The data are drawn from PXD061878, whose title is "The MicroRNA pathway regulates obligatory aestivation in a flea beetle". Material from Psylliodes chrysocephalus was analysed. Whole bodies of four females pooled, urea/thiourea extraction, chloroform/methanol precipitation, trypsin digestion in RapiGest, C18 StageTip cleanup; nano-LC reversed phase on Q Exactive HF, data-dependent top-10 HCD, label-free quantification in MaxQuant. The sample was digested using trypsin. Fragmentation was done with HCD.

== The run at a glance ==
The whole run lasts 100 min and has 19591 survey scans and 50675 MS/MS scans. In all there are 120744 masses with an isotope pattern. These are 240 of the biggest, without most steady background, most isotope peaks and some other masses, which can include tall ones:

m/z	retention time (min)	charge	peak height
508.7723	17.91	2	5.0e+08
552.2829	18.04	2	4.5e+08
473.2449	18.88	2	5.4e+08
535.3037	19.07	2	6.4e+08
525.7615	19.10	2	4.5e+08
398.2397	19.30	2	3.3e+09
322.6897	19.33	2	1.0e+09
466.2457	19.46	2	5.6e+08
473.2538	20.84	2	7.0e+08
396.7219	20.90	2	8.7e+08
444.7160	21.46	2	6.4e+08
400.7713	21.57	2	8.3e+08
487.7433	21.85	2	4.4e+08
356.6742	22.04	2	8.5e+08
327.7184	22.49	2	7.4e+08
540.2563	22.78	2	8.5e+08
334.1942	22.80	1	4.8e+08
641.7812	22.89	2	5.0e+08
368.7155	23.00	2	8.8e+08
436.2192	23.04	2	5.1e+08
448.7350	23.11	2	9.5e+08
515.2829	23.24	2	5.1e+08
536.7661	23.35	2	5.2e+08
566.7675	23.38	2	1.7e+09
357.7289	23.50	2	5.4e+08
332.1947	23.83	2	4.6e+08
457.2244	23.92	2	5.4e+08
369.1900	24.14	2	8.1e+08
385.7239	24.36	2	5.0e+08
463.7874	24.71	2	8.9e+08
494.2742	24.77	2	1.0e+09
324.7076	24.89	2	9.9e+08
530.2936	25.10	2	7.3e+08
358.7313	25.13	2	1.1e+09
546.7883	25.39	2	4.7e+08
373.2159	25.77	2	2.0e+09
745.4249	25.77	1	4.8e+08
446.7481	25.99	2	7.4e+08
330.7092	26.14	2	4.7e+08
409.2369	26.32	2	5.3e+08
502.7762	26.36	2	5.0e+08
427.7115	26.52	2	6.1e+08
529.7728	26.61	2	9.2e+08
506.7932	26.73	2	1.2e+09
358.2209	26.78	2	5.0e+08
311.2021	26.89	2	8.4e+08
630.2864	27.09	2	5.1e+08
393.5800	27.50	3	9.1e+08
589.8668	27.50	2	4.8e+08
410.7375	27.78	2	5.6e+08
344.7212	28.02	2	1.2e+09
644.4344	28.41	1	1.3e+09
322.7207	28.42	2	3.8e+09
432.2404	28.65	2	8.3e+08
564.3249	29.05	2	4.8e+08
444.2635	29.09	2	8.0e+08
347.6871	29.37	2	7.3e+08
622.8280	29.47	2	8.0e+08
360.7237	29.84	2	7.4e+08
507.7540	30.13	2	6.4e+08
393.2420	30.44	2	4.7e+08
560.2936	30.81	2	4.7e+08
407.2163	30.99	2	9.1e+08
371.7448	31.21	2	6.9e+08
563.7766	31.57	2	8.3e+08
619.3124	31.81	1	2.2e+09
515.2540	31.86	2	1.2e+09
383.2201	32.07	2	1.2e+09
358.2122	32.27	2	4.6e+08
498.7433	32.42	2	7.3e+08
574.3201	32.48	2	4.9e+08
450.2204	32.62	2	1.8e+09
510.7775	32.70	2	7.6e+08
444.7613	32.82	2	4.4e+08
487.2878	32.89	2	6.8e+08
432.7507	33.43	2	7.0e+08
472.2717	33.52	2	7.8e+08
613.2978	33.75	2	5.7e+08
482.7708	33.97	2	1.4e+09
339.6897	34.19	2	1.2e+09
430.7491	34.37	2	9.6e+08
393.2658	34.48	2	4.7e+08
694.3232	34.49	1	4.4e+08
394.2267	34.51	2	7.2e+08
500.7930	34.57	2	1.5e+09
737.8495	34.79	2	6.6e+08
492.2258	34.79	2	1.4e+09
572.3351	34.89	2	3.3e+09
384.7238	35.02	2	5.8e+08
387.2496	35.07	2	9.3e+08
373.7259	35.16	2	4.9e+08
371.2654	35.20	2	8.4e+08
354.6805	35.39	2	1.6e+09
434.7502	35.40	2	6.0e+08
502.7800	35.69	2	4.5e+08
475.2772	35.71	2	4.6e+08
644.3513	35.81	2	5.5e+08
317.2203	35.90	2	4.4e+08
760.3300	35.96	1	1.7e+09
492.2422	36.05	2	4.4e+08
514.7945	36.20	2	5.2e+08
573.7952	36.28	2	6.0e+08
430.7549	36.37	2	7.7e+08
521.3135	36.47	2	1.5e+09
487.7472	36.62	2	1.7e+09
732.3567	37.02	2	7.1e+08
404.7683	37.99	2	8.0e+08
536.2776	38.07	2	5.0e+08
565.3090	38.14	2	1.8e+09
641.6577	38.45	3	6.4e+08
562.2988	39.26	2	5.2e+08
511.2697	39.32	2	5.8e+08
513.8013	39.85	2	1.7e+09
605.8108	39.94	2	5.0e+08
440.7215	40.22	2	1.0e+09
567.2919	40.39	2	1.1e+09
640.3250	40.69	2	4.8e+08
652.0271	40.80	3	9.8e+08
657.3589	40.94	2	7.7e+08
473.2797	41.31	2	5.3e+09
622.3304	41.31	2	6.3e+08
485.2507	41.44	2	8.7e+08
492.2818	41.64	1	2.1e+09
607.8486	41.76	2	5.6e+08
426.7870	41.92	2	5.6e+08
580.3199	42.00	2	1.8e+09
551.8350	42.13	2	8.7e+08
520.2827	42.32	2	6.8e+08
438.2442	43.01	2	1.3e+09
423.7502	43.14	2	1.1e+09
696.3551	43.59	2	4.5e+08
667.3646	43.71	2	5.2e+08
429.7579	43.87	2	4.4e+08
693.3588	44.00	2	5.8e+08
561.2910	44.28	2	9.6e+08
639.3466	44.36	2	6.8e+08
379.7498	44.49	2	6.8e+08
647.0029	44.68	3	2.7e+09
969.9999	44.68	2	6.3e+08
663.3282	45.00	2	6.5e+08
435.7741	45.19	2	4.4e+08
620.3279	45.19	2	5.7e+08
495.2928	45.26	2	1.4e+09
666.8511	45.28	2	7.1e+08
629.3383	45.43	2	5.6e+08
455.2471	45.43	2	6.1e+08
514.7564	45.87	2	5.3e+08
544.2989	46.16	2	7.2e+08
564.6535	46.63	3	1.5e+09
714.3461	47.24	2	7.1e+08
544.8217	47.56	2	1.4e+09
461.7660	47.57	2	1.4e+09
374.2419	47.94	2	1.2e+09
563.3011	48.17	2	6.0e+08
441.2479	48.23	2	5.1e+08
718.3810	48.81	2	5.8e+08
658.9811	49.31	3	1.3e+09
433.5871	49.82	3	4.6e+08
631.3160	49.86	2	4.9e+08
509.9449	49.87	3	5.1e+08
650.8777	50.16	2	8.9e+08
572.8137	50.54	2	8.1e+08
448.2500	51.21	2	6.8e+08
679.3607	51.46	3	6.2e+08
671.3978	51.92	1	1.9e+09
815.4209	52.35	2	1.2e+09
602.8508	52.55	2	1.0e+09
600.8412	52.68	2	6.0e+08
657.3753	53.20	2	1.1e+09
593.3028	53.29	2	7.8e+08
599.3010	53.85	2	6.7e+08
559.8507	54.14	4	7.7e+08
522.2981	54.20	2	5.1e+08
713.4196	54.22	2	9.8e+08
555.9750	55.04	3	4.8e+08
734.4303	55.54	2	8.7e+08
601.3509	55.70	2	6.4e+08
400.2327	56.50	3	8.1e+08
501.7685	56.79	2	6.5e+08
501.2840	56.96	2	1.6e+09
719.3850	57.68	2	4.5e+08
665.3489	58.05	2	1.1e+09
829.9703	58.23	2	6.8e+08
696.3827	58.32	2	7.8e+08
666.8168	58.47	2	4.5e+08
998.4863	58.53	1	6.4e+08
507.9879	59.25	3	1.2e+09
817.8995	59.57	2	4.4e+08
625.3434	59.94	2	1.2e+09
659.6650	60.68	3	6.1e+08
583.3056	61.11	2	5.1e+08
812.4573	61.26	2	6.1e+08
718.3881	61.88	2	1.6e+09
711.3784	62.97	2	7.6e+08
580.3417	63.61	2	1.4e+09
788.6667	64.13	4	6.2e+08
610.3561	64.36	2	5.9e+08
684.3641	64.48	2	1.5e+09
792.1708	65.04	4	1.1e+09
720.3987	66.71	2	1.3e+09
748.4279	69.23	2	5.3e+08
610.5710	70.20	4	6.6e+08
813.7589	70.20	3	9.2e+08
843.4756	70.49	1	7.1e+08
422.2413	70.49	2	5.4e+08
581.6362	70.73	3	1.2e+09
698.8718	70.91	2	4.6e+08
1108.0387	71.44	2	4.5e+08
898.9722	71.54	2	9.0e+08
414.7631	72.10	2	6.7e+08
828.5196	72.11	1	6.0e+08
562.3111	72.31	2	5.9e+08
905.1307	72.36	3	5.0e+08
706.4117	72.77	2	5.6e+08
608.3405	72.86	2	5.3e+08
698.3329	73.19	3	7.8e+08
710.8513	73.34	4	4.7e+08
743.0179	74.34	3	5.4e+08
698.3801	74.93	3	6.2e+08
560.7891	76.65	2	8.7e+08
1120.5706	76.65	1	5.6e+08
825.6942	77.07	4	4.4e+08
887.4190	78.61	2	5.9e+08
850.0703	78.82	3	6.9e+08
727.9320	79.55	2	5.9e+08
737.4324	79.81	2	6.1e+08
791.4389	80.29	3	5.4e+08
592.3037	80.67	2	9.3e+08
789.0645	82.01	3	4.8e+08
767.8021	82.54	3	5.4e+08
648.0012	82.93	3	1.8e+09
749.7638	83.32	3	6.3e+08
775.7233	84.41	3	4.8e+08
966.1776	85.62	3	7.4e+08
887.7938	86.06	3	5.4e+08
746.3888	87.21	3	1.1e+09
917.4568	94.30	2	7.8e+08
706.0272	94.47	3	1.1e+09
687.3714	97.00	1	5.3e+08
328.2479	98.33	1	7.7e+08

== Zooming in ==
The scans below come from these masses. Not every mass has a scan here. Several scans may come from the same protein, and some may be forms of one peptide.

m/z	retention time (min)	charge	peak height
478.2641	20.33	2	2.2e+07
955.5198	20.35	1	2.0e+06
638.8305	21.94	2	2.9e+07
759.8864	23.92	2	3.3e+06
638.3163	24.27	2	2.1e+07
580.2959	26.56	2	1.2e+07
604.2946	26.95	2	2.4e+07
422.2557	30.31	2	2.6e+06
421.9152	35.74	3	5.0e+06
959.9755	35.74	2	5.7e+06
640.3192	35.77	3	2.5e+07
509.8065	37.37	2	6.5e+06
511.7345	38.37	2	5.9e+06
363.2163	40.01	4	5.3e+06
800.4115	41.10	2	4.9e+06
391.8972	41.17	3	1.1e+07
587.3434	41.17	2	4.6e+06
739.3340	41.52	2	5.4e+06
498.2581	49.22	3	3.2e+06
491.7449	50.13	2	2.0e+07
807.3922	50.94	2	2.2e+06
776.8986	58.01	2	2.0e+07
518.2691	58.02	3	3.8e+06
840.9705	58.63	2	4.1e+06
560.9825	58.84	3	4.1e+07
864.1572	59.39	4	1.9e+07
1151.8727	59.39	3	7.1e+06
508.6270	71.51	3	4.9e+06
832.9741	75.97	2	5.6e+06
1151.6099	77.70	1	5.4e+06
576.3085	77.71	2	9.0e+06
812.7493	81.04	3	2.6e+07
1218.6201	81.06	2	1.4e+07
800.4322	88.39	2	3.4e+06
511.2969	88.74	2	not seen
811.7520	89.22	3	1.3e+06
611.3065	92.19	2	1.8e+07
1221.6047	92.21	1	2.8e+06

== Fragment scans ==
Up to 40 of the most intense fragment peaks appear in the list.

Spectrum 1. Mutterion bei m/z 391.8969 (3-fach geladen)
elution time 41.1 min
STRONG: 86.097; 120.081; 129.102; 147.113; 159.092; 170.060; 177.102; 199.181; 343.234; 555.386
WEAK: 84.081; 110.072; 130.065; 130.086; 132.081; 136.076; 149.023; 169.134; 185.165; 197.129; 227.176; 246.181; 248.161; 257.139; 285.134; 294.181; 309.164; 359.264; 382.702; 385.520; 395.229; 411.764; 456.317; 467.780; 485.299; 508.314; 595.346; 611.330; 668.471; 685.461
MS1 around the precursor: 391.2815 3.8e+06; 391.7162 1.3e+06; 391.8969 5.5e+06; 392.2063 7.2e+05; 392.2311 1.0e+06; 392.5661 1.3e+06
Rank 1: GFFHGVGIIVK [99%]
Source protein: Citrate transport protein (PSYICH_LOCUS4756, A0A9P0CRV4)
Peak labels:
Imm-F 120.081
Imm-L/I 86.097
a2 177.102
II-CO internal 199.181
y1 147.113
y7++ 343.234
y1-H2O 129.102
y1-NH3 130.086
FH internal 285.134
Imm-K-NH3 84.081
y8++ 411.764
II internal 227.176
y7 685.461
y2 246.181
y9++ 485.299
y3 359.264
Imm-H 110.072
FH-CO internal 257.139

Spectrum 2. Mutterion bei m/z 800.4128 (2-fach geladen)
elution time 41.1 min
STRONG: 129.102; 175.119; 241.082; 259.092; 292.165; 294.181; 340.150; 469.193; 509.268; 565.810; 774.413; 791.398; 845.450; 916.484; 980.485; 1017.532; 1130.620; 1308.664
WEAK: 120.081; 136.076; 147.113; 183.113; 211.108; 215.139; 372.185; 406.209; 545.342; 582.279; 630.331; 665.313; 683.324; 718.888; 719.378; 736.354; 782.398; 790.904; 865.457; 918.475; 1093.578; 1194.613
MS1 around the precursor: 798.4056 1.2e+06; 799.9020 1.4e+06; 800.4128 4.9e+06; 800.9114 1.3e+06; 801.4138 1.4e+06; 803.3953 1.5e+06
Rank 1: YKNTLDC[+57.0215]AVQIFK [99%]
Source protein: Citrate transport protein (PSYICH_LOCUS4756, A0A9P0CRV4)
Peak labels:
y1-H2O 129.102
y11 1308.664
b2 292.165
prec-H2O++ 791.398
y2 294.181
y8 980.485
y10 1194.613
Imm-Y 136.076
y1 147.113
y9 1093.578
b3 406.209
y7 865.457
y12++ 718.888
Imm-F 120.081

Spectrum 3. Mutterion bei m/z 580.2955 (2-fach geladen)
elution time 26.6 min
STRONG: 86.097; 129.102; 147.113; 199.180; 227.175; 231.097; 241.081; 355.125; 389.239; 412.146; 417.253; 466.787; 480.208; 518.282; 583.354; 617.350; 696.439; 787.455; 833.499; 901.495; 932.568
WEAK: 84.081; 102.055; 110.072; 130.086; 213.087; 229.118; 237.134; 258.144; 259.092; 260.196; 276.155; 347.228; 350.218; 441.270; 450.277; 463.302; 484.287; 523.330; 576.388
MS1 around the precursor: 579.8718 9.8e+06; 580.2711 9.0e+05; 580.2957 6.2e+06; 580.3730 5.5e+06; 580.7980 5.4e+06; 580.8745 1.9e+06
Rank 1: EENGIVEIEK [99%]
Source protein: Glutamine synthetase (PSYICH_LOCUS2371, A0A9P0G9M5)
Peak labels:
y5 617.350
y1 147.113
Imm-L/I 86.097
b4-H2O 412.146
a2 231.097
y4 518.282
b2-H2O 241.081
y1-H2O 129.102
y8 901.495
y7 787.455
y3 389.239
b3-H2O 355.125
y2 276.155
b2 259.092
y1-NH3 130.086
y2-H2O 258.144
a1 102.055
Imm-K-NH3 84.081
Probable second peptide in the scan: LIVHLVHSLK [z=2] - b2 227.175, y2 260.196, y3 347.228, b4 463.302, y4 484.287, b5 576.388, y5 583.354, y6 696.439, y7 833.499, y8 932.568

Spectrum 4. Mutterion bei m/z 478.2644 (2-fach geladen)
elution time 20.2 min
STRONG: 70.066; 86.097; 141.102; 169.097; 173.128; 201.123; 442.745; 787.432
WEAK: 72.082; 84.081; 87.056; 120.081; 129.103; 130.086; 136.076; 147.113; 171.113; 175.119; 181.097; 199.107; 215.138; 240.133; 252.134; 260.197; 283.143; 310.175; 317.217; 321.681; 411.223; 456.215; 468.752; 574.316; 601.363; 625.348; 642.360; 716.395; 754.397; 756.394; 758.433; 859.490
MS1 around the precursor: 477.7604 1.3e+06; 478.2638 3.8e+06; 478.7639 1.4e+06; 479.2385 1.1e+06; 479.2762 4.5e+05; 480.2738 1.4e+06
Rank 1: APADGNIGLK [99%]
Source protein: Citrate transport protein (PSYICH_LOCUS4756, A0A9P0CRV4)
Peak labels:
y9++ 442.745
Imm-P 70.066
a2 141.102
b2 169.097
y8 787.432
Imm-L/I 86.097
y1 147.113
y7 716.395
y1-H2O 129.103
IG internal 171.113
Imm-N 87.056
Imm-K-NH3 84.081
y6 601.363
y1-NH3 130.086
y3 317.217
y2 260.197
b3 240.133

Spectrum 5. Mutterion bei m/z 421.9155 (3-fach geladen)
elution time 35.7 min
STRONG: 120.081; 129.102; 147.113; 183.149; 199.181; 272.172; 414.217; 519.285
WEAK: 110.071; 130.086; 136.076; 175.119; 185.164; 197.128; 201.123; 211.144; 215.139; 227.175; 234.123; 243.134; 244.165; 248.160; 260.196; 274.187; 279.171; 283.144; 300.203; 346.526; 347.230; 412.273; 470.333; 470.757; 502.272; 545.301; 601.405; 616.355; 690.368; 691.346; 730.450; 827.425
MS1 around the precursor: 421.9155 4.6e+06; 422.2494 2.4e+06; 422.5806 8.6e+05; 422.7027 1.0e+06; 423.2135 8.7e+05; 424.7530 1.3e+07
Rank 1: LIPLHDIDVTK [99%]
Source protein: Protein transport protein Sec24C (PSYICH_LOCUS13853, A0A9P0GGX3)
Peak labels:
a2 199.181
y7++ 414.217
y1 147.113
y1-H2O 129.102
IP-CO internal 183.149
y9++ 519.285
y7 827.425
b2 227.175
y1-NH3 130.086
Imm-H 110.071
y2 248.160
y6 690.368
IP internal 211.144
y8++ 470.757
y3 347.230
y5-H2O++ 279.171
PLHDID internal 691.346
VT internal 201.123
y9+++ 346.526

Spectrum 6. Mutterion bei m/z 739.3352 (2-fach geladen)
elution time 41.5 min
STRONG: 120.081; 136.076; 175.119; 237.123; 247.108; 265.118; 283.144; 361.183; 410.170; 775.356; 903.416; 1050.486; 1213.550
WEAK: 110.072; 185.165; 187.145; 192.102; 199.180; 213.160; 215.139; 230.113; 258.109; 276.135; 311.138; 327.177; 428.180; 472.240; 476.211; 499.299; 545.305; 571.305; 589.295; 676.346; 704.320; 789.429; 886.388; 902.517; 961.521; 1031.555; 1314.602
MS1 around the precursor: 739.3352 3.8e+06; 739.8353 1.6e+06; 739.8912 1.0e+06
Rank 1: YTYFQADLDGER [99%]
Source protein: Protein transport protein Sec24C (PSYICH_LOCUS13853, A0A9P0GGX3)
Peak labels:
Imm-Y 136.076
y9 1050.486
y7 775.356
y8 903.416
a2 237.123
y3 361.183
b2 265.118
b3-H2O 410.170
y10 1213.550
b2-H2O 247.108
Imm-F 120.081
YF-CO internal 283.144
y1 175.119
y6 704.320
y5 589.295
y8-NH3 886.388
YF internal 311.138
FQ internal 276.135
b3 428.180
y4 476.211
y11 1314.602

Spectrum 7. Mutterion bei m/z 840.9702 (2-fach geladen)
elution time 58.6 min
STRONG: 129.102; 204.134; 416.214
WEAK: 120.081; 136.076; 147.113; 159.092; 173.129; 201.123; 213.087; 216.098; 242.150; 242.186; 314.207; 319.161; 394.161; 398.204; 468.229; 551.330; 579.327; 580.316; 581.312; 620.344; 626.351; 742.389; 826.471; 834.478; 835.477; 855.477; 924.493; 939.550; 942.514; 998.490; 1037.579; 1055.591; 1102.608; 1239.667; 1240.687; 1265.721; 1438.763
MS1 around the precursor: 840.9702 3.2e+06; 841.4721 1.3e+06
Rank 1: SLIQHYLSLPIPDGK [99%]
Source protein: Glutamine synthetase (PSYICH_LOCUS2371, A0A9P0G9M5)
Peak labels:
y4 416.214
y2 204.134
y1-H2O 129.102
y6 626.351
b9-H2O 1037.579
b6 742.389
b2 201.123
b11 1265.721
b9 1055.591
b7 855.477
y4-H2O 398.204
b5 579.327
y9 939.550
y11 1239.667
y1 147.113
b8 942.514
b8-H2O 924.493
y10 1102.608
Imm-Y 136.076
PD internal 213.087
y3 319.161
y11++ 620.344
y8 826.471
IQ internal 242.150
a2 173.129
a5 551.330
b3 314.207

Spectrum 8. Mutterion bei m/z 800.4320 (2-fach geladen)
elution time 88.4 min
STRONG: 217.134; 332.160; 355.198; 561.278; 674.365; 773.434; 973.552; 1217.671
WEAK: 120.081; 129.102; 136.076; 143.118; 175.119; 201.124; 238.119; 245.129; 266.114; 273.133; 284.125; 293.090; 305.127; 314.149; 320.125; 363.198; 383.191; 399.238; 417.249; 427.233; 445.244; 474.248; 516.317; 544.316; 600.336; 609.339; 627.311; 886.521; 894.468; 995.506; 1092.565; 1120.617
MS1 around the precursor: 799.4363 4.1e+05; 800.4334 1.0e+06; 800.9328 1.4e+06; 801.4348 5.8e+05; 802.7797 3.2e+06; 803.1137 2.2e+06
Rank 1: [-17.0265]-QTAVPFSLVISPMAR [99%]
Source protein: Protein transport protein Sec24C (PSYICH_LOCUS13853, A0A9P0GGX3)
Peak labels:
y11 1217.671
y6 674.365
y5 561.278
y9 973.552
y7 773.434
PF-CO internal 217.134
a4 355.198
PFS internal 332.160
PF internal 245.129
y4 474.248
b4 383.191
PFS-H2O internal 314.149
y8 886.521
PFSLV internal 544.316
y11++ 609.339
Imm-F 120.081
PFSL internal 445.244
y10 1120.617
b3-H2O 266.114
y1 175.119
b3 284.125
y11-H2O++ 600.336
b6 627.311
SL internal 201.124

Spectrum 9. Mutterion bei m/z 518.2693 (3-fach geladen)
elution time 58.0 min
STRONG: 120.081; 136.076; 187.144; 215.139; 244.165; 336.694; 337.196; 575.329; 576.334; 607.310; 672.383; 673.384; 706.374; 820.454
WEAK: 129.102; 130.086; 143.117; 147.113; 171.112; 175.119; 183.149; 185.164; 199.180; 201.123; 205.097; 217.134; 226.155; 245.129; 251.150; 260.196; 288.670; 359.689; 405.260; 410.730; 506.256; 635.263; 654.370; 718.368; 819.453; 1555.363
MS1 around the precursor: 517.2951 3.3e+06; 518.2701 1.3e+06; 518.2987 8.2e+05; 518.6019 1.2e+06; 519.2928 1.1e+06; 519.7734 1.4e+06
Rank 1: VAEDYGVIVTFDPK [99%]
Source protein: Glutamine synthetase (PSYICH_LOCUS2371, A0A9P0G9M5)
Peak labels:
y2 244.165
Imm-F 120.081
y6 706.374
Imm-Y 136.076
y5 607.310
y1-H2O 129.102
y7 819.453
y1 147.113
b6 635.263
y2-H2O 226.155
a2 143.117
y13-H2O++ 718.368
b2 171.112
y4 506.256
y1-NH3 130.086

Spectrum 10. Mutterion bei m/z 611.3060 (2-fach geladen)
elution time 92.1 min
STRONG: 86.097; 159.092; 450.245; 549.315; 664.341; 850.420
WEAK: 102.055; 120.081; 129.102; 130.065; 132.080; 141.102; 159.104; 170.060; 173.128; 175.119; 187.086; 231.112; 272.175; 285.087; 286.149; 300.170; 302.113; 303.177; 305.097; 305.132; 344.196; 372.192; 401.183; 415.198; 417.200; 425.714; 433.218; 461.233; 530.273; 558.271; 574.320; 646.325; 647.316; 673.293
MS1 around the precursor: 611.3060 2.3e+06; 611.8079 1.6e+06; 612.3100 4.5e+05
Rank 1: [-17.0265]-QFLWDVFQR [99%]
Source protein: Programmed cell death protein 6 (PSYICH_LOCUS5085, A0A9P0CQK9)
Peak labels:
Imm-W 159.092
y5 664.341
Imm-L/I 86.097
y3 450.245
y4 549.315
y6 850.420
y1 175.119
y6-NH3++ 417.200
b4 558.271
WD internal 302.113
y2 303.177
b3 372.192
LWD internal 415.198
LW internal 300.170
Imm-F 120.081
a2 231.112
b5 673.293
LW-CO internal 272.175
a4 530.273
a3 344.196
y3-NH3 433.218
y6++ 425.714
y2-NH3 286.149
y5-NH3 647.316
y5-H2O 646.325
WDV internal 401.183

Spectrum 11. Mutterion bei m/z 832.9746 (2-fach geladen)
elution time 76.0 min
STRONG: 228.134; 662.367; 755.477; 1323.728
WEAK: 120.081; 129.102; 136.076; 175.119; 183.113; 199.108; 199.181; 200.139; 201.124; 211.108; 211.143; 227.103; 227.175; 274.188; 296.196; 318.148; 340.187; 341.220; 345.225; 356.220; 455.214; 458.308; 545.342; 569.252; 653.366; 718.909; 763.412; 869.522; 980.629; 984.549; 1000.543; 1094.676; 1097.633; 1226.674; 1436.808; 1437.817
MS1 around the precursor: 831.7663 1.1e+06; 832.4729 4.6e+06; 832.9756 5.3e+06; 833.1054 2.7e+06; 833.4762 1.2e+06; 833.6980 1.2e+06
Rank 1: INLPELDNPLSLAVR isolated at M+1 [99%]
Source protein: Protein transport protein Sec24C (PSYICH_LOCUS13853, A0A9P0GGX3)
Peak labels:
b2 228.134
y12 1323.728
y12++ 662.367
y7 755.477
y9 984.549
y8 869.522
PE internal 227.103
y10 1097.633
y13++ 718.909
PELD internal 455.214
b3 341.220
y1 175.119
LPE internal 340.187
LS internal 201.124
b2-NH3 211.108
a2 200.139
y11 1226.674
y3 345.225
y5 545.342
PE-CO internal 199.108
LS-H2O internal 183.113
y4 458.308
y2 274.188
y13 iso1 1437.817
y13 1436.808
y12-H2O++ 653.366
LP internal 211.143

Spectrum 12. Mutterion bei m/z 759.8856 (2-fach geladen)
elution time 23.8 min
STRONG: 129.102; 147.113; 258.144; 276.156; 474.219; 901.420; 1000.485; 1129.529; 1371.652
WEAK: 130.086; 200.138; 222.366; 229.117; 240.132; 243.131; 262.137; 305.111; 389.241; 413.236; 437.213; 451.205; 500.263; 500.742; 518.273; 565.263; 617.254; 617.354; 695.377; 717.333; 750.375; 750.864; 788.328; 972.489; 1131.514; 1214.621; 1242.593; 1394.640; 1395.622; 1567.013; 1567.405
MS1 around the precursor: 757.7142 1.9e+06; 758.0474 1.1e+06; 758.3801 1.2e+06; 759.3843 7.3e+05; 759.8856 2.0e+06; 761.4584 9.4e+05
Rank 1: AMREENGIVEIEK isolated at M+1 [99%]
Source protein: Glutamine synthetase (PSYICH_LOCUS2371, A0A9P0G9M5)
Peak labels:
b10 1129.529
y1 147.113
y1-H2O 129.102
y2 276.156
b8 901.420
y2-H2O 258.144
b9 1000.485
b12 1371.652
y3 389.241
y4 518.273
y1-NH3 130.086
b11 1242.593
b10++ 565.263
VE internal 229.117
prec-NH3++ 750.864
b8++ 451.205
b7 788.328
b9++ 500.742
prec-H2O++ 750.375
a9 972.489
a11 1214.621
y5 617.354
EI internal 243.131
y4-H2O 500.263

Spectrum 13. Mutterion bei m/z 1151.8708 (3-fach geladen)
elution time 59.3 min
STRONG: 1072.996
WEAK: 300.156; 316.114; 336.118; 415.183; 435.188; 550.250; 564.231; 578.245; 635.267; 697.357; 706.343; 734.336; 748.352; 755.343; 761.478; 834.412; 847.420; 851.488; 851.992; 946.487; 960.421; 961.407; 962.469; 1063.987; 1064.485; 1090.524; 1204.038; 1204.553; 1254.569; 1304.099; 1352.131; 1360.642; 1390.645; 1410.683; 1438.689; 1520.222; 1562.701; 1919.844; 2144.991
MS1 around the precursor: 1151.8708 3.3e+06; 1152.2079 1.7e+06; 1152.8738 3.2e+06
Rank 1: VAEDYGVIVTFDPKPMEGDWNGAGAHTNFSTK [99%]
Source protein: Glutamine synthetase (PSYICH_LOCUS2371, A0A9P0G9M5)
Peak labels:
y20++ 1072.996
y25++ 1360.642
y18++ 960.421
y24++ 1304.099
b6 635.267
b7 734.336
y27++ 1438.689
y23++ 1254.569
y20-NH3++ 1064.485
b8 847.420
y18 1919.844
b4 415.183
y20 2144.991
y13 1390.645
y9 962.469
y20-H2O++ 1063.987
DYGV internal 435.188
y7 834.412
a5 550.250
y11 1090.524
y6 697.357
a7 706.343
AED internal 316.114
y25-NH3++ 1352.131
b9 946.487
y28++ 1520.222
y22++ 1204.038
b5 578.245
DYG internal 336.118
y15 1562.701
b3 300.156

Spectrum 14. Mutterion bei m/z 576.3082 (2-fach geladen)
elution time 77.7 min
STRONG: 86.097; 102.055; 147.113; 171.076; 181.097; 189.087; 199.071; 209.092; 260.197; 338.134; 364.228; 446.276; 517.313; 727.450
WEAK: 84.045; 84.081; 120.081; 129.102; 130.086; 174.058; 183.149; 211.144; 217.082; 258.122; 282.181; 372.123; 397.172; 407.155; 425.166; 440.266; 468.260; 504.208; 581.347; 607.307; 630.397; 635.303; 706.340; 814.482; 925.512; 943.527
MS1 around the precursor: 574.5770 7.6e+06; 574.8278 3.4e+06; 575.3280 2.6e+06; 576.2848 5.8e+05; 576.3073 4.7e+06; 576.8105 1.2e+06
Rank 1: [-17.0265]-QPESPLAWIK [99%]
Source protein: MARVEL domain-containing protein (PSYICH_LOCUS15511, A0A9P0DAA4)
Peak labels:
y6 727.450
b2 209.092
Imm-E 102.055
y1 147.113
y6++ 364.228
y2 260.197
Imm-L/I 86.097
y4 517.313
a2 181.097
ES-H2O internal 199.071
y3 446.276
b3 338.134
ES-CO internal 189.087
PLAW internal 468.260
y7 814.482
PLA internal 282.181
b4-H2O 407.155
ES internal 217.082
PL-CO internal 183.149
b4 425.166
a1 84.045
y1-NH3 130.086
b5-H2O 504.208
y1-H2O 129.102
b6 635.303
PLAWI internal 581.347
y5 630.397
y8 943.527
a4 397.172
Imm-K-NH3 84.081
AW internal 258.122
PL internal 211.144
a6 607.307
y8-H2O 925.512
b7 706.340

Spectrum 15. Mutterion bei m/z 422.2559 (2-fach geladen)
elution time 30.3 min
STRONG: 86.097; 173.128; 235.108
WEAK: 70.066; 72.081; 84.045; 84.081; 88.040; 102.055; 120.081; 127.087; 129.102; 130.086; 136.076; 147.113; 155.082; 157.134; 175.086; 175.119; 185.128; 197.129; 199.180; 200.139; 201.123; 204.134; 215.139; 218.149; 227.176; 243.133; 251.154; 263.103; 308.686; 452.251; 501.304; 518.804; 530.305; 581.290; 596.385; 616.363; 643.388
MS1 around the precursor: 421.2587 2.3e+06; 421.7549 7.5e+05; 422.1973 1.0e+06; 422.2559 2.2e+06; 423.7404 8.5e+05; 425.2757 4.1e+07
Rank 1: none found

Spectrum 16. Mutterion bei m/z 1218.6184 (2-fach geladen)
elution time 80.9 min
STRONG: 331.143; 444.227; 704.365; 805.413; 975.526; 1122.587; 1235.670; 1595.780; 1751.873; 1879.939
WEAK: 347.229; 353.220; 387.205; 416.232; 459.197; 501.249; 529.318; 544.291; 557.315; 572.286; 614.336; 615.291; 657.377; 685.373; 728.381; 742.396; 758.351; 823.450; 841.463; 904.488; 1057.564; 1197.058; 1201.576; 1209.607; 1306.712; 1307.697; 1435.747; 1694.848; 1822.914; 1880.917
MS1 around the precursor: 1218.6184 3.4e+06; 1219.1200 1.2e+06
Rank 1: LLC[+57.0215]GLGAGVC[+57.0215]EAIFAVTPMETVK [99%]
Source protein: Citrate transport protein (PSYICH_LOCUS4756, A0A9P0CRV4)
Peak labels:
y6 704.365
y7 805.413
y10 1122.587
y14 1595.780
y16 1751.873
y9 975.526
y18 1879.939
b4 444.227
LC[+57.0215]G internal 331.143
y11 1235.670
y8 904.488
y12 1306.712
a5 529.318
y17 1822.914
b12 1201.576
y13 1435.747
a7 657.377
b5 557.315
b7 685.373
y3 347.229
b3 387.205
y15 1694.848
b9 841.463
b8 742.396
a4 416.232
b9-H2O 823.450
prec-H2O++ 1209.607
b6 614.336

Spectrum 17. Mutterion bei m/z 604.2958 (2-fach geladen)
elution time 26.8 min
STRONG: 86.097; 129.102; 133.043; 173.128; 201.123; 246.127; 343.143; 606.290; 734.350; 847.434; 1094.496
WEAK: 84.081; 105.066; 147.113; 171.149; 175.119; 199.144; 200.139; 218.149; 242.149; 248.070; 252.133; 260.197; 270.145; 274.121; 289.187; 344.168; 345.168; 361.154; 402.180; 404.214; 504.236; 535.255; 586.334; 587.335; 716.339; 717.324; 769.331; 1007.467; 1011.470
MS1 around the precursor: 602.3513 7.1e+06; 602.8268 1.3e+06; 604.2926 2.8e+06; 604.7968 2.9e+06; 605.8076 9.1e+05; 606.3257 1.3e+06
Rank 1: ISC[+57.0215]LQAMDAAK [99%]
Source protein: Glutamine synthetase (PSYICH_LOCUS2371, A0A9P0G9M5)
Peak labels:
Imm-L/I 86.097
y7 734.350
y6 606.290
y8 847.434
b3-H2O 343.143
Imm-C(cam) 133.043
y10 1094.496
y1-H2O 129.102
a2 173.128
C[+57.0215]L-CO internal 246.127
b2 201.123
SC[+57.0215] internal 248.070
y7-NH3 717.324
y1 147.113
y9 1007.467
b3 361.154
y4 404.214
y5 535.255
y3 289.187
C[+57.0215]L internal 274.121
y9++ 504.236
y2 218.149
Imm-K-NH3 84.081
y2-H2O 200.139
C[+57.0215]LQ internal 402.180
y7-H2O 716.339
LQ internal 242.149

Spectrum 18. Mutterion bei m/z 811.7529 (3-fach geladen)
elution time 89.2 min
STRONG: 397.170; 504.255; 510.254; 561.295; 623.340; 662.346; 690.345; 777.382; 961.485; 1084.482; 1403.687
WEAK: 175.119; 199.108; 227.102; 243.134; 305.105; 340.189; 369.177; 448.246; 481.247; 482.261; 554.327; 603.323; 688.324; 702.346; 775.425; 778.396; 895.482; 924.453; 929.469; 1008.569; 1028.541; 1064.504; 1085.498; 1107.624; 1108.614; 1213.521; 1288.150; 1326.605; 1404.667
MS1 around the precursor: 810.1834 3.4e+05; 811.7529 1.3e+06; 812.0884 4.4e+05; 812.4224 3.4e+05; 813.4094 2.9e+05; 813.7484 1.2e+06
Rank 1: LPLDTLQNLVLEC[+57.0215]FSSVTNNR [99%]
Source protein: Nardilysin (PSYICH_LOCUS12603, A0A9P0DAE2)
Peak labels:
y7 777.382
y6 690.345
y4 504.255
y9 1084.482
y8 924.453
y11 1326.605
y1 175.119
b8 895.482
b10 1107.624
b9 1008.569
y10 1213.521
y5 603.323

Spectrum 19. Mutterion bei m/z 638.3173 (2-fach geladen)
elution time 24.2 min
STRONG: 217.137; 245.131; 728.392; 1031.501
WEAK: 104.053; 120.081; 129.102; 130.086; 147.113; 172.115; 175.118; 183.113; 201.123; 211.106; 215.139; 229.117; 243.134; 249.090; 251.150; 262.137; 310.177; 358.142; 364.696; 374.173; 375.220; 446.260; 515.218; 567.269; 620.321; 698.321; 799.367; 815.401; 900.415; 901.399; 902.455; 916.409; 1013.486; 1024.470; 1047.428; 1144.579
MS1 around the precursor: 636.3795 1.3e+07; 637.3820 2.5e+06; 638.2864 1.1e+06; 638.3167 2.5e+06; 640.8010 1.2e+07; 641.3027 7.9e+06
Rank 1: MLESSPNAALDK [99%]
Source protein: Glutamine synthetase (PSYICH_LOCUS2371, A0A9P0G9M5)
Peak labels:
a2 217.137
b2 245.131
y10 1031.501
y7 728.392
y9 902.455
LD-CO internal 201.123
Imm-M 104.053
y1 147.113
y1-H2O 129.102
b3 374.173
LD internal 229.117
LE internal 243.134
y10-H2O 1013.486
y11 1144.579
y4 446.260
y3 375.220
LE-CO internal 215.139
y7++ 364.696
y2 262.137
b9 901.399
y1-NH3 130.086

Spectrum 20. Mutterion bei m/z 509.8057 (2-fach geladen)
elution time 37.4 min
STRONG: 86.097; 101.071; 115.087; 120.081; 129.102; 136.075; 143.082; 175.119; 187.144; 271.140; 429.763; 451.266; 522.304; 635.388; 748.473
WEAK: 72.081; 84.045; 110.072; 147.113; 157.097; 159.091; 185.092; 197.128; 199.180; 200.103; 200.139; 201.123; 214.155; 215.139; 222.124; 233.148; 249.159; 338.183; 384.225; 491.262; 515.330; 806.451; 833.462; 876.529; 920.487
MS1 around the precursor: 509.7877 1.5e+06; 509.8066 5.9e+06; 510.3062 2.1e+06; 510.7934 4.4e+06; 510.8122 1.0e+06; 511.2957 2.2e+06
Rank 1: AAQILAIYR [99%]
Source protein: Protein transport protein Sec24C (PSYICH_LOCUS13853, A0A9P0GGX3)
Peak labels:
y5 635.388
Imm-L/I 86.097
Imm-Q 101.071
b3 271.140
y4 522.304
y6 748.473
y1 175.119
b2 143.082
a2 115.087
Imm-Y 136.075
y3 451.266
Imm-Q-NH3 84.045
AQ internal 200.103
y2 338.183
b4 384.225
y7 876.529

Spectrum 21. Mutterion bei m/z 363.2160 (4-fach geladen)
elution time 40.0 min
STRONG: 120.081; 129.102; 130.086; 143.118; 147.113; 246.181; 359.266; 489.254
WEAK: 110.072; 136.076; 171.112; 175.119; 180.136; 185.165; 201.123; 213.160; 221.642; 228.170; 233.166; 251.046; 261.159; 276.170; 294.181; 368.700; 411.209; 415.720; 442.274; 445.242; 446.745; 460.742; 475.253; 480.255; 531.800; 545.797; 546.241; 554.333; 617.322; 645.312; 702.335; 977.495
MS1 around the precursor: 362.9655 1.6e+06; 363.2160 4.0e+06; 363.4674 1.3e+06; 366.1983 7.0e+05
Rank 1: FKGFFHGVGIIVK isolated at M+1 [99%]
Source protein: Citrate transport protein (PSYICH_LOCUS4756, A0A9P0CRV4)
Peak labels:
y1-H2O 129.102
y1 147.113
Imm-F 120.081
y2 246.181
GI-CO internal 143.118
y1-NH3 130.086
b9++ 489.254
y3 359.266
IV-CO internal 185.165
b7++ 411.209
y3++ 180.136
b2 276.170
GI internal 171.112
Imm-H 110.072
y2-H2O 228.170
b9 977.495
b10++ 545.797
b8++ 460.742
IV internal 213.160
b4 480.255

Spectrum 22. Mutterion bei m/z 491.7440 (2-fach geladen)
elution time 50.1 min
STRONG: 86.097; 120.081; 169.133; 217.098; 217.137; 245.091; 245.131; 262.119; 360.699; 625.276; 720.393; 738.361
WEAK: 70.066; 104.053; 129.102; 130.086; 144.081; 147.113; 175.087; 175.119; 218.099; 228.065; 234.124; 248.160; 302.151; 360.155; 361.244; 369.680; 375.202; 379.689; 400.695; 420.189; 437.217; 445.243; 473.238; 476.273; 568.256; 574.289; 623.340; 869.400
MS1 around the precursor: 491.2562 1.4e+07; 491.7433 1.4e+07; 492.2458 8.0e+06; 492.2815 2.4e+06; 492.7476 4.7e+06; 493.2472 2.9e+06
Rank 1: LMIGMFDR [99%]
Source protein: Programmed cell death protein 6 (PSYICH_LOCUS5085, A0A9P0CQK9)
Peak labels:
Imm-F 120.081
a2 217.137
Imm-L/I 86.097
y6 738.361
y5 625.276
b2 245.131
y1 175.119
y7 869.400
y4 568.256
Imm-M 104.053
y3 437.217
MIG internal 302.151
y6++ 369.680
y3-NH3 420.189

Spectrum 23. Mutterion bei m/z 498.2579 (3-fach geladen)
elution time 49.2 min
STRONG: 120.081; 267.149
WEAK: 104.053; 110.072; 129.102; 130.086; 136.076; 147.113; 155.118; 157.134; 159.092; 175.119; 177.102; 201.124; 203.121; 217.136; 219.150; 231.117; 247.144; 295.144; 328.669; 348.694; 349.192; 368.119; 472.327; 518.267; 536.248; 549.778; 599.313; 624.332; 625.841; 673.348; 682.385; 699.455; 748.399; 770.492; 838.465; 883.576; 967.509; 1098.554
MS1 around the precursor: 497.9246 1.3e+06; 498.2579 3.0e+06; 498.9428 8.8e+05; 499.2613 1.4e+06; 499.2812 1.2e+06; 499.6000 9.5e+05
Rank 1: FFVMETLKDAYK isolated at M+1 [99%]
Source protein: Citrate transport protein (PSYICH_LOCUS4756, A0A9P0CRV4)
Peak labels:
Imm-F 120.081
a2 267.149
FV-CO internal 219.150
y10++ 599.313
Imm-Y 136.076
VM-CO internal 203.121
y1-H2O 129.102
y9++ 549.778
y1 147.113
y8 967.509
FV internal 247.144
b2 295.144
y7 838.465
Imm-M 104.053
y1-NH3 130.086
y9 1098.554
VM internal 231.117
y5 624.332

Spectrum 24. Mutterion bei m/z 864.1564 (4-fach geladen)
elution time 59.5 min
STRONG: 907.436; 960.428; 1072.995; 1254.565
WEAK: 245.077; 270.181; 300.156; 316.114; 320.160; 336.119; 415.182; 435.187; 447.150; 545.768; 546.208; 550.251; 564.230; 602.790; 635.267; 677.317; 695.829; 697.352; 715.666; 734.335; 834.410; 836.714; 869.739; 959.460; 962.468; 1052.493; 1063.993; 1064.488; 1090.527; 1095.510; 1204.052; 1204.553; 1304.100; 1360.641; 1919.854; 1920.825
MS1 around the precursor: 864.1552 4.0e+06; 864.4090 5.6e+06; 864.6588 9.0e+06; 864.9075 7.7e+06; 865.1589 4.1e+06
Same neutral mass as scan 13, at another charge and at about the same time. The peaks in common include that scan's y9, y11, y18++, y20++, y22++, y23++, y24++ and y25++.
Rank 1: VAEDYGVIVTFDPKPMEGDWNGAGAHTNFSTK [99%]
Source protein: Glutamine synthetase (PSYICH_LOCUS2371, A0A9P0G9M5)
Peak labels:
y20++ 1072.995
y18++ 960.428
y25+++ 907.436
y23++ 1254.565
y24++ 1304.100
y24+++ 869.739
y27+++ 959.460
y9 962.468
y20-NH3++ 1064.488
y22++ iso1 1204.553
y25++ 1360.641
AED internal 316.114
y11 1090.527
DYGV internal 435.187
b4 415.182
b6 635.267
y20+++ 715.666
y7 834.410
DYG internal 336.119
y23+++ 836.714
y6 697.352
YGV internal 320.160
GVI internal 270.181
b3 300.156
y11++ 545.768
y13++ 695.829
y22++ 1204.052
ED internal 245.077
b7 734.335
y20-H2O++ 1063.993
y12++ 602.790

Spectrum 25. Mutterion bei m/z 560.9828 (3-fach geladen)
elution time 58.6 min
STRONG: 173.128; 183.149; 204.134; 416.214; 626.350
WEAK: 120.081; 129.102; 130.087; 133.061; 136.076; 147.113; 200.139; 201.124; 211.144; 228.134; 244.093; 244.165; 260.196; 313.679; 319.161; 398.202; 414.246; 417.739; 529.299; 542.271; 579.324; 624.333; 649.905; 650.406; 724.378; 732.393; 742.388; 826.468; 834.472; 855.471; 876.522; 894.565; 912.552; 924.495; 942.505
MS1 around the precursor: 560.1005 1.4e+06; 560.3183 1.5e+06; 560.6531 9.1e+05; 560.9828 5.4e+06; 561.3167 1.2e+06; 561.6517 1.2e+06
The same neutral mass as scan 7, in a different charge state and at about the same time. Recurring here: scan 7's b7, b8, y1, y2, y3, y4, y6 and y8.
Rank 1: SLIQHYLSLPIPDGK [99%]
Source protein: Glutamine synthetase (PSYICH_LOCUS2371, A0A9P0G9M5)
Peak labels:
y4 416.214
a2 173.128
y6 626.350
LP-CO internal 183.149
y2 204.134
LP internal 211.144
b8-H2O 924.495
b2 201.124
y6++ 313.679
b6 742.388
y1-H2O 129.102
Imm-Y 136.076
y1 147.113
b8 942.505
y13-NH3++ 732.393
y4-H2O 398.202
b7 855.471
b5 579.324
y5 529.299
y1-NH3 130.087
y3 319.161
b6-H2O 724.378
IQHY internal 542.271
y8 826.468

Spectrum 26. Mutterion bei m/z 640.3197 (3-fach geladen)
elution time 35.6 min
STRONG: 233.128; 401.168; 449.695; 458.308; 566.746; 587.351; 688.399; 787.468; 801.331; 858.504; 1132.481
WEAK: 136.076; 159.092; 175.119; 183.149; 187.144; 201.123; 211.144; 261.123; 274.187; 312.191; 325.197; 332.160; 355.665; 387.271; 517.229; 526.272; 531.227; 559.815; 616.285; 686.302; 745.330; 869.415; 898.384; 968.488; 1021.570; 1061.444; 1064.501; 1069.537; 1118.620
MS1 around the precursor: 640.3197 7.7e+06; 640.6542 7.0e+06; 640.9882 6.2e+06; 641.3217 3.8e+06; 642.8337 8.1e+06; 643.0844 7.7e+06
Rank 1: RPASNC[+57.0215]DPYAVTEAIVR [99%]
Source protein: Glutamine synthetase (PSYICH_LOCUS2371, A0A9P0G9M5)
Peak labels:
y6 688.399
b7 801.331
y8 858.504
b8++ 449.695
y7 787.468
b7++ 401.168
y5 587.351
b10++ 566.746
y4 458.308
PY-CO internal 233.128
b10 1132.481
Imm-Y 136.076
b9++ 531.227
y10 1118.620
y9 1021.570
y1 175.119
b9 1061.444
b8 898.384
PY internal 261.123
b5 526.272
PYA internal 332.160
b6 686.302
y10++ 559.815
VT internal 201.123
y2 274.187
y3 387.271
b11++ 616.285
b3 325.197

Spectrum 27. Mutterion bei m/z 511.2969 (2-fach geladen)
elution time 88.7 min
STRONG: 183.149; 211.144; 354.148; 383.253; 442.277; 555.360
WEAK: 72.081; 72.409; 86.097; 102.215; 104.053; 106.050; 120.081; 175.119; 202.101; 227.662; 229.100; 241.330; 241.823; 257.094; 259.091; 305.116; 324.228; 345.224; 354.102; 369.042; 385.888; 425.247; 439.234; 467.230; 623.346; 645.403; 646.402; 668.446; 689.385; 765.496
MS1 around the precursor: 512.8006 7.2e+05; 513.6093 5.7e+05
Rank 1: C[+39.9949]IPLLPGLR [75%] / something unlisted [25%]
Source protein: Trafficking protein particle complex subunit 13 (PSYICH_LOCUS11470, A0A9P0GIH3), if the peptide is right
Peak labels:
y4 442.277
y7++ 383.253
IP internal 211.144
b3 354.148
y5 555.360
IP-CO internal 183.149
Imm-L/I 86.097
a2 229.100
y7 765.496
y6 668.446
IPL internal 324.228
b4 467.230
b2 257.094
a4 439.234
y1 175.119
y4-NH3 425.247
y3 345.224

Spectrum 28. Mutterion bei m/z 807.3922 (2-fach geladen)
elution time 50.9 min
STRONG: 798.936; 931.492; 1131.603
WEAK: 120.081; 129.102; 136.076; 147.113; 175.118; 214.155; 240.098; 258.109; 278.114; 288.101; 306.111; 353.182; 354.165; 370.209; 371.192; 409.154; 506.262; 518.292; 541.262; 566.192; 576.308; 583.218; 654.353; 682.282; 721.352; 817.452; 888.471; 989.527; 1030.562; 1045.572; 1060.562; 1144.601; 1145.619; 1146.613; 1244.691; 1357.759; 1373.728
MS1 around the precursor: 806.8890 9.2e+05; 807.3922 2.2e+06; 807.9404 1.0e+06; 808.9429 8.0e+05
Rank 1: SSMYNVPISQDIMK isolated at M+1 [99%]
Source protein: Protein transport protein Sec24C (PSYICH_LOCUS13853, A0A9P0GGX3)
Peak labels:
y8 931.492
Imm-Y 136.076
PISQD internal 541.262
b3-H2O 288.101
y6 721.352
a3 278.114
y10 1144.601
b6 682.282
y9 1030.562
y1-H2O 129.102
b3 306.111
MYN internal 409.154
b5 583.218
y1 147.113
b5-NH3 566.192
y4 506.262

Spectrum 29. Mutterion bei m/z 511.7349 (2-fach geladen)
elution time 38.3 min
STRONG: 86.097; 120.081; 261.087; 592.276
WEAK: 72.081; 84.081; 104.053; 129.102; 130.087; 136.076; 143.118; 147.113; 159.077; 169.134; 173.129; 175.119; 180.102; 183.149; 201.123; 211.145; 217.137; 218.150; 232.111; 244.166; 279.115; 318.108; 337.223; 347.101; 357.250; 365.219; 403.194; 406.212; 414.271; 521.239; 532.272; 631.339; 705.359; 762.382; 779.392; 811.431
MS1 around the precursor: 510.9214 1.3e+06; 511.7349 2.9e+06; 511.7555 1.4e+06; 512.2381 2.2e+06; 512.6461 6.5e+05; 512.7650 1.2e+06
Rank 1: YN[-17.0265]GIADC[+57.0215]VK [75%] / something unlisted [25%]
Source protein: Citrate transport protein (PSYICH_LOCUS4756, A0A9P0CRV4), if the peptide is right
Peak labels:
Imm-L/I 86.097
y5 592.276
b2 261.087
b3 318.108
y7 762.382
y1 147.113
y4 521.239
y1-H2O 129.102
ADC[+57.0215] internal 347.101
y3 406.212
Imm-V 72.081
Imm-Y 136.076
y6 705.359
y1-NH3 130.087
Imm-K-NH3 84.081

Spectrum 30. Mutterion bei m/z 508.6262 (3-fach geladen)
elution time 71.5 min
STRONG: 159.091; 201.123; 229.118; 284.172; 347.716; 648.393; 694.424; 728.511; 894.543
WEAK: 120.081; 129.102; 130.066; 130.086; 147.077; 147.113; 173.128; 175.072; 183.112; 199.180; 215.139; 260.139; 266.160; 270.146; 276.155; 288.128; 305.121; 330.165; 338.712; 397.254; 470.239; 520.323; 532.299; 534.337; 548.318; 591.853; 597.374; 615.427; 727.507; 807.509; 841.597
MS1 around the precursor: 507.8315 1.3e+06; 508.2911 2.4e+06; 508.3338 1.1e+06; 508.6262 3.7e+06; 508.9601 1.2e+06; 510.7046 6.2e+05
Rank 1: LDLTWSLPSLLHK isolated at M+1 [99%]
Source protein: Nardilysin (PSYICH_LOCUS12603, A0A9P0DAE2)
Peak labels:
y6 694.424
a2 201.123
y6++ 347.716
b2 229.118
Imm-W 159.091
y2 284.172
y8 894.543
y1 147.113
y5 597.374
PSLLH internal 548.318
y7 807.509
y2-H2O 266.160
y6-H2O++ 338.712
y3 397.254
y1-H2O 129.102
DLT internal 330.165
y9-NH3++ 532.299
y1-NH3 130.086
LT internal 215.139

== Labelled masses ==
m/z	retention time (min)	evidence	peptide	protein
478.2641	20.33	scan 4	APADGNIGLK	Citrate transport protein (A0A9P0CRV4)
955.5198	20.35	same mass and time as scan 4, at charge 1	APADGNIGLK	Citrate transport protein (A0A9P0CRV4)
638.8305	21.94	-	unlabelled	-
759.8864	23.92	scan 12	AMREENGIVEIEK isolated at M+1	Glutamine synthetase (A0A9P0G9M5)
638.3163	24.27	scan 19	MLESSPNAALDK	Glutamine synthetase (A0A9P0G9M5)
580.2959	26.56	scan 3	EENGIVEIEK	Glutamine synthetase (A0A9P0G9M5)
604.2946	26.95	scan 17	ISC[+57.0215]LQAMDAAK	Glutamine synthetase (A0A9P0G9M5)
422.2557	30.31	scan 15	unlabelled	-
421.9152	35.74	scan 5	LIPLHDIDVTK	Protein transport protein Sec24C (A0A9P0GGX3)
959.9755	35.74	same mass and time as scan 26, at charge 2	RPASNC[+57.0215]DPYAVTEAIVR	Glutamine synthetase (A0A9P0G9M5)
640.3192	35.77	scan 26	RPASNC[+57.0215]DPYAVTEAIVR	Glutamine synthetase (A0A9P0G9M5)
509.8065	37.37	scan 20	AAQILAIYR	Protein transport protein Sec24C (A0A9P0GGX3)
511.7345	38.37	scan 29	YN[-17.0265]GIADC[+57.0215]VK (uncertain)	Citrate transport protein (A0A9P0CRV4), if the peptide is right
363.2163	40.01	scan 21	FKGFFHGVGIIVK isolated at M+1	Citrate transport protein (A0A9P0CRV4)
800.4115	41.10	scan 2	YKNTLDC[+57.0215]AVQIFK	Citrate transport protein (A0A9P0CRV4)
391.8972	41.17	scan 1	GFFHGVGIIVK	Citrate transport protein (A0A9P0CRV4)
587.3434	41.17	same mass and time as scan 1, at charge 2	GFFHGVGIIVK	Citrate transport protein (A0A9P0CRV4)
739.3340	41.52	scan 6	YTYFQADLDGER	Protein transport protein Sec24C (A0A9P0GGX3)
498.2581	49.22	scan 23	FFVMETLKDAYK isolated at M+1	Citrate transport protein (A0A9P0CRV4)
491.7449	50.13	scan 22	LMIGMFDR	Programmed cell death protein 6 (A0A9P0CQK9)
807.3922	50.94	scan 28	SSMYNVPISQDIMK isolated at M+1	Protein transport protein Sec24C (A0A9P0GGX3)
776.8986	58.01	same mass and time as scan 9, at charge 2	VAEDYGVIVTFDPK	Glutamine synthetase (A0A9P0G9M5)
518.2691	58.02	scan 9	VAEDYGVIVTFDPK	Glutamine synthetase (A0A9P0G9M5)
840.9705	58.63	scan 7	SLIQHYLSLPIPDGK	Glutamine synthetase (A0A9P0G9M5)
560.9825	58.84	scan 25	SLIQHYLSLPIPDGK	Glutamine synthetase (A0A9P0G9M5)
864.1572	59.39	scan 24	VAEDYGVIVTFDPKPMEGDWNGAGAHTNFSTK	Glutamine synthetase (A0A9P0G9M5)
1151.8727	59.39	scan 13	VAEDYGVIVTFDPKPMEGDWNGAGAHTNFSTK	Glutamine synthetase (A0A9P0G9M5)
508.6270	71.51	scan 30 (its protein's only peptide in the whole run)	LDLTWSLPSLLHK isolated at M+1	Nardilysin (A0A9P0DAE2) (rests on one peptide)
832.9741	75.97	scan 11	INLPELDNPLSLAVR isolated at M+1	Protein transport protein Sec24C (A0A9P0GGX3)
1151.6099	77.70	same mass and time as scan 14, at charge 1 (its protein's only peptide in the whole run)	[-17.0265]-QPESPLAWIK	MARVEL domain-containing protein (A0A9P0DAA4) (rests on one peptide)
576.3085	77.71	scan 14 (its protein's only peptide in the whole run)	[-17.0265]-QPESPLAWIK	MARVEL domain-containing protein (A0A9P0DAA4) (rests on one peptide)
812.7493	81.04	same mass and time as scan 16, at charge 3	LLC[+57.0215]GLGAGVC[+57.0215]EAIFAVTPMETVK	Citrate transport protein (A0A9P0CRV4)
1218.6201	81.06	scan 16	LLC[+57.0215]GLGAGVC[+57.0215]EAIFAVTPMETVK	Citrate transport protein (A0A9P0CRV4)
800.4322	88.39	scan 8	[-17.0265]-QTAVPFSLVISPMAR	Protein transport protein Sec24C (A0A9P0GGX3)
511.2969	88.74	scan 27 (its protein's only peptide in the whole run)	C[+39.9949]IPLLPGLR (uncertain)	Trafficking protein particle complex subunit 13 (A0A9P0GIH3), if the peptide is right (rests on one peptide)
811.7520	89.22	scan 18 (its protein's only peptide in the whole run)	LPLDTLQNLVLEC[+57.0215]FSSVTNNR	Nardilysin (A0A9P0DAE2) (rests on one peptide)
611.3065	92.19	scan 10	[-17.0265]-QFLWDVFQR	Programmed cell death protein 6 (A0A9P0CQK9)
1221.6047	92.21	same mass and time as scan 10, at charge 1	[-17.0265]-QFLWDVFQR	Programmed cell death protein 6 (A0A9P0CQK9)

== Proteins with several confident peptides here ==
- Scans 1, 2, 4, 16, 21 and 23: 6 peptides of Citrate transport protein (PSYICH_LOCUS4756, A0A9P0CRV4). These scans cover residues 25-34, 132-154, 168-180, 206-217 and 263-275 of its 315 residues. Scan 29 may belong here too.
- Scans 3, 7, 9, 12, 13, 17, 19, 24, 25 and 26: 8 peptides of Glutamine synthetase (PSYICH_LOCUS2371, A0A9P0G9M5). These scans cover residues 4-30, 120-130, 233-277 and 346-362 of its 368 residues.
- Scans 5, 6, 8, 11, 20 and 28: 6 peptides of Protein transport protein Sec24C (PSYICH_LOCUS13853, A0A9P0GGX3). These scans cover residues 639-667, 986-997, 1138-1146, 1214-1224 and 1284-1298 of its 1359 residues.
- Scans 10 and 22: 2 peptides of Programmed cell death protein 6 (PSYICH_LOCUS5085, A0A9P0CQK9). These scans cover residues 12-20 and 53-60 of its 178 residues.
- Scans 18 and 30: 2 peptides of Nardilysin (PSYICH_LOCUS12603, A0A9P0DAE2). These scans cover residues 313-333 and 367-379 of its 1081 residues.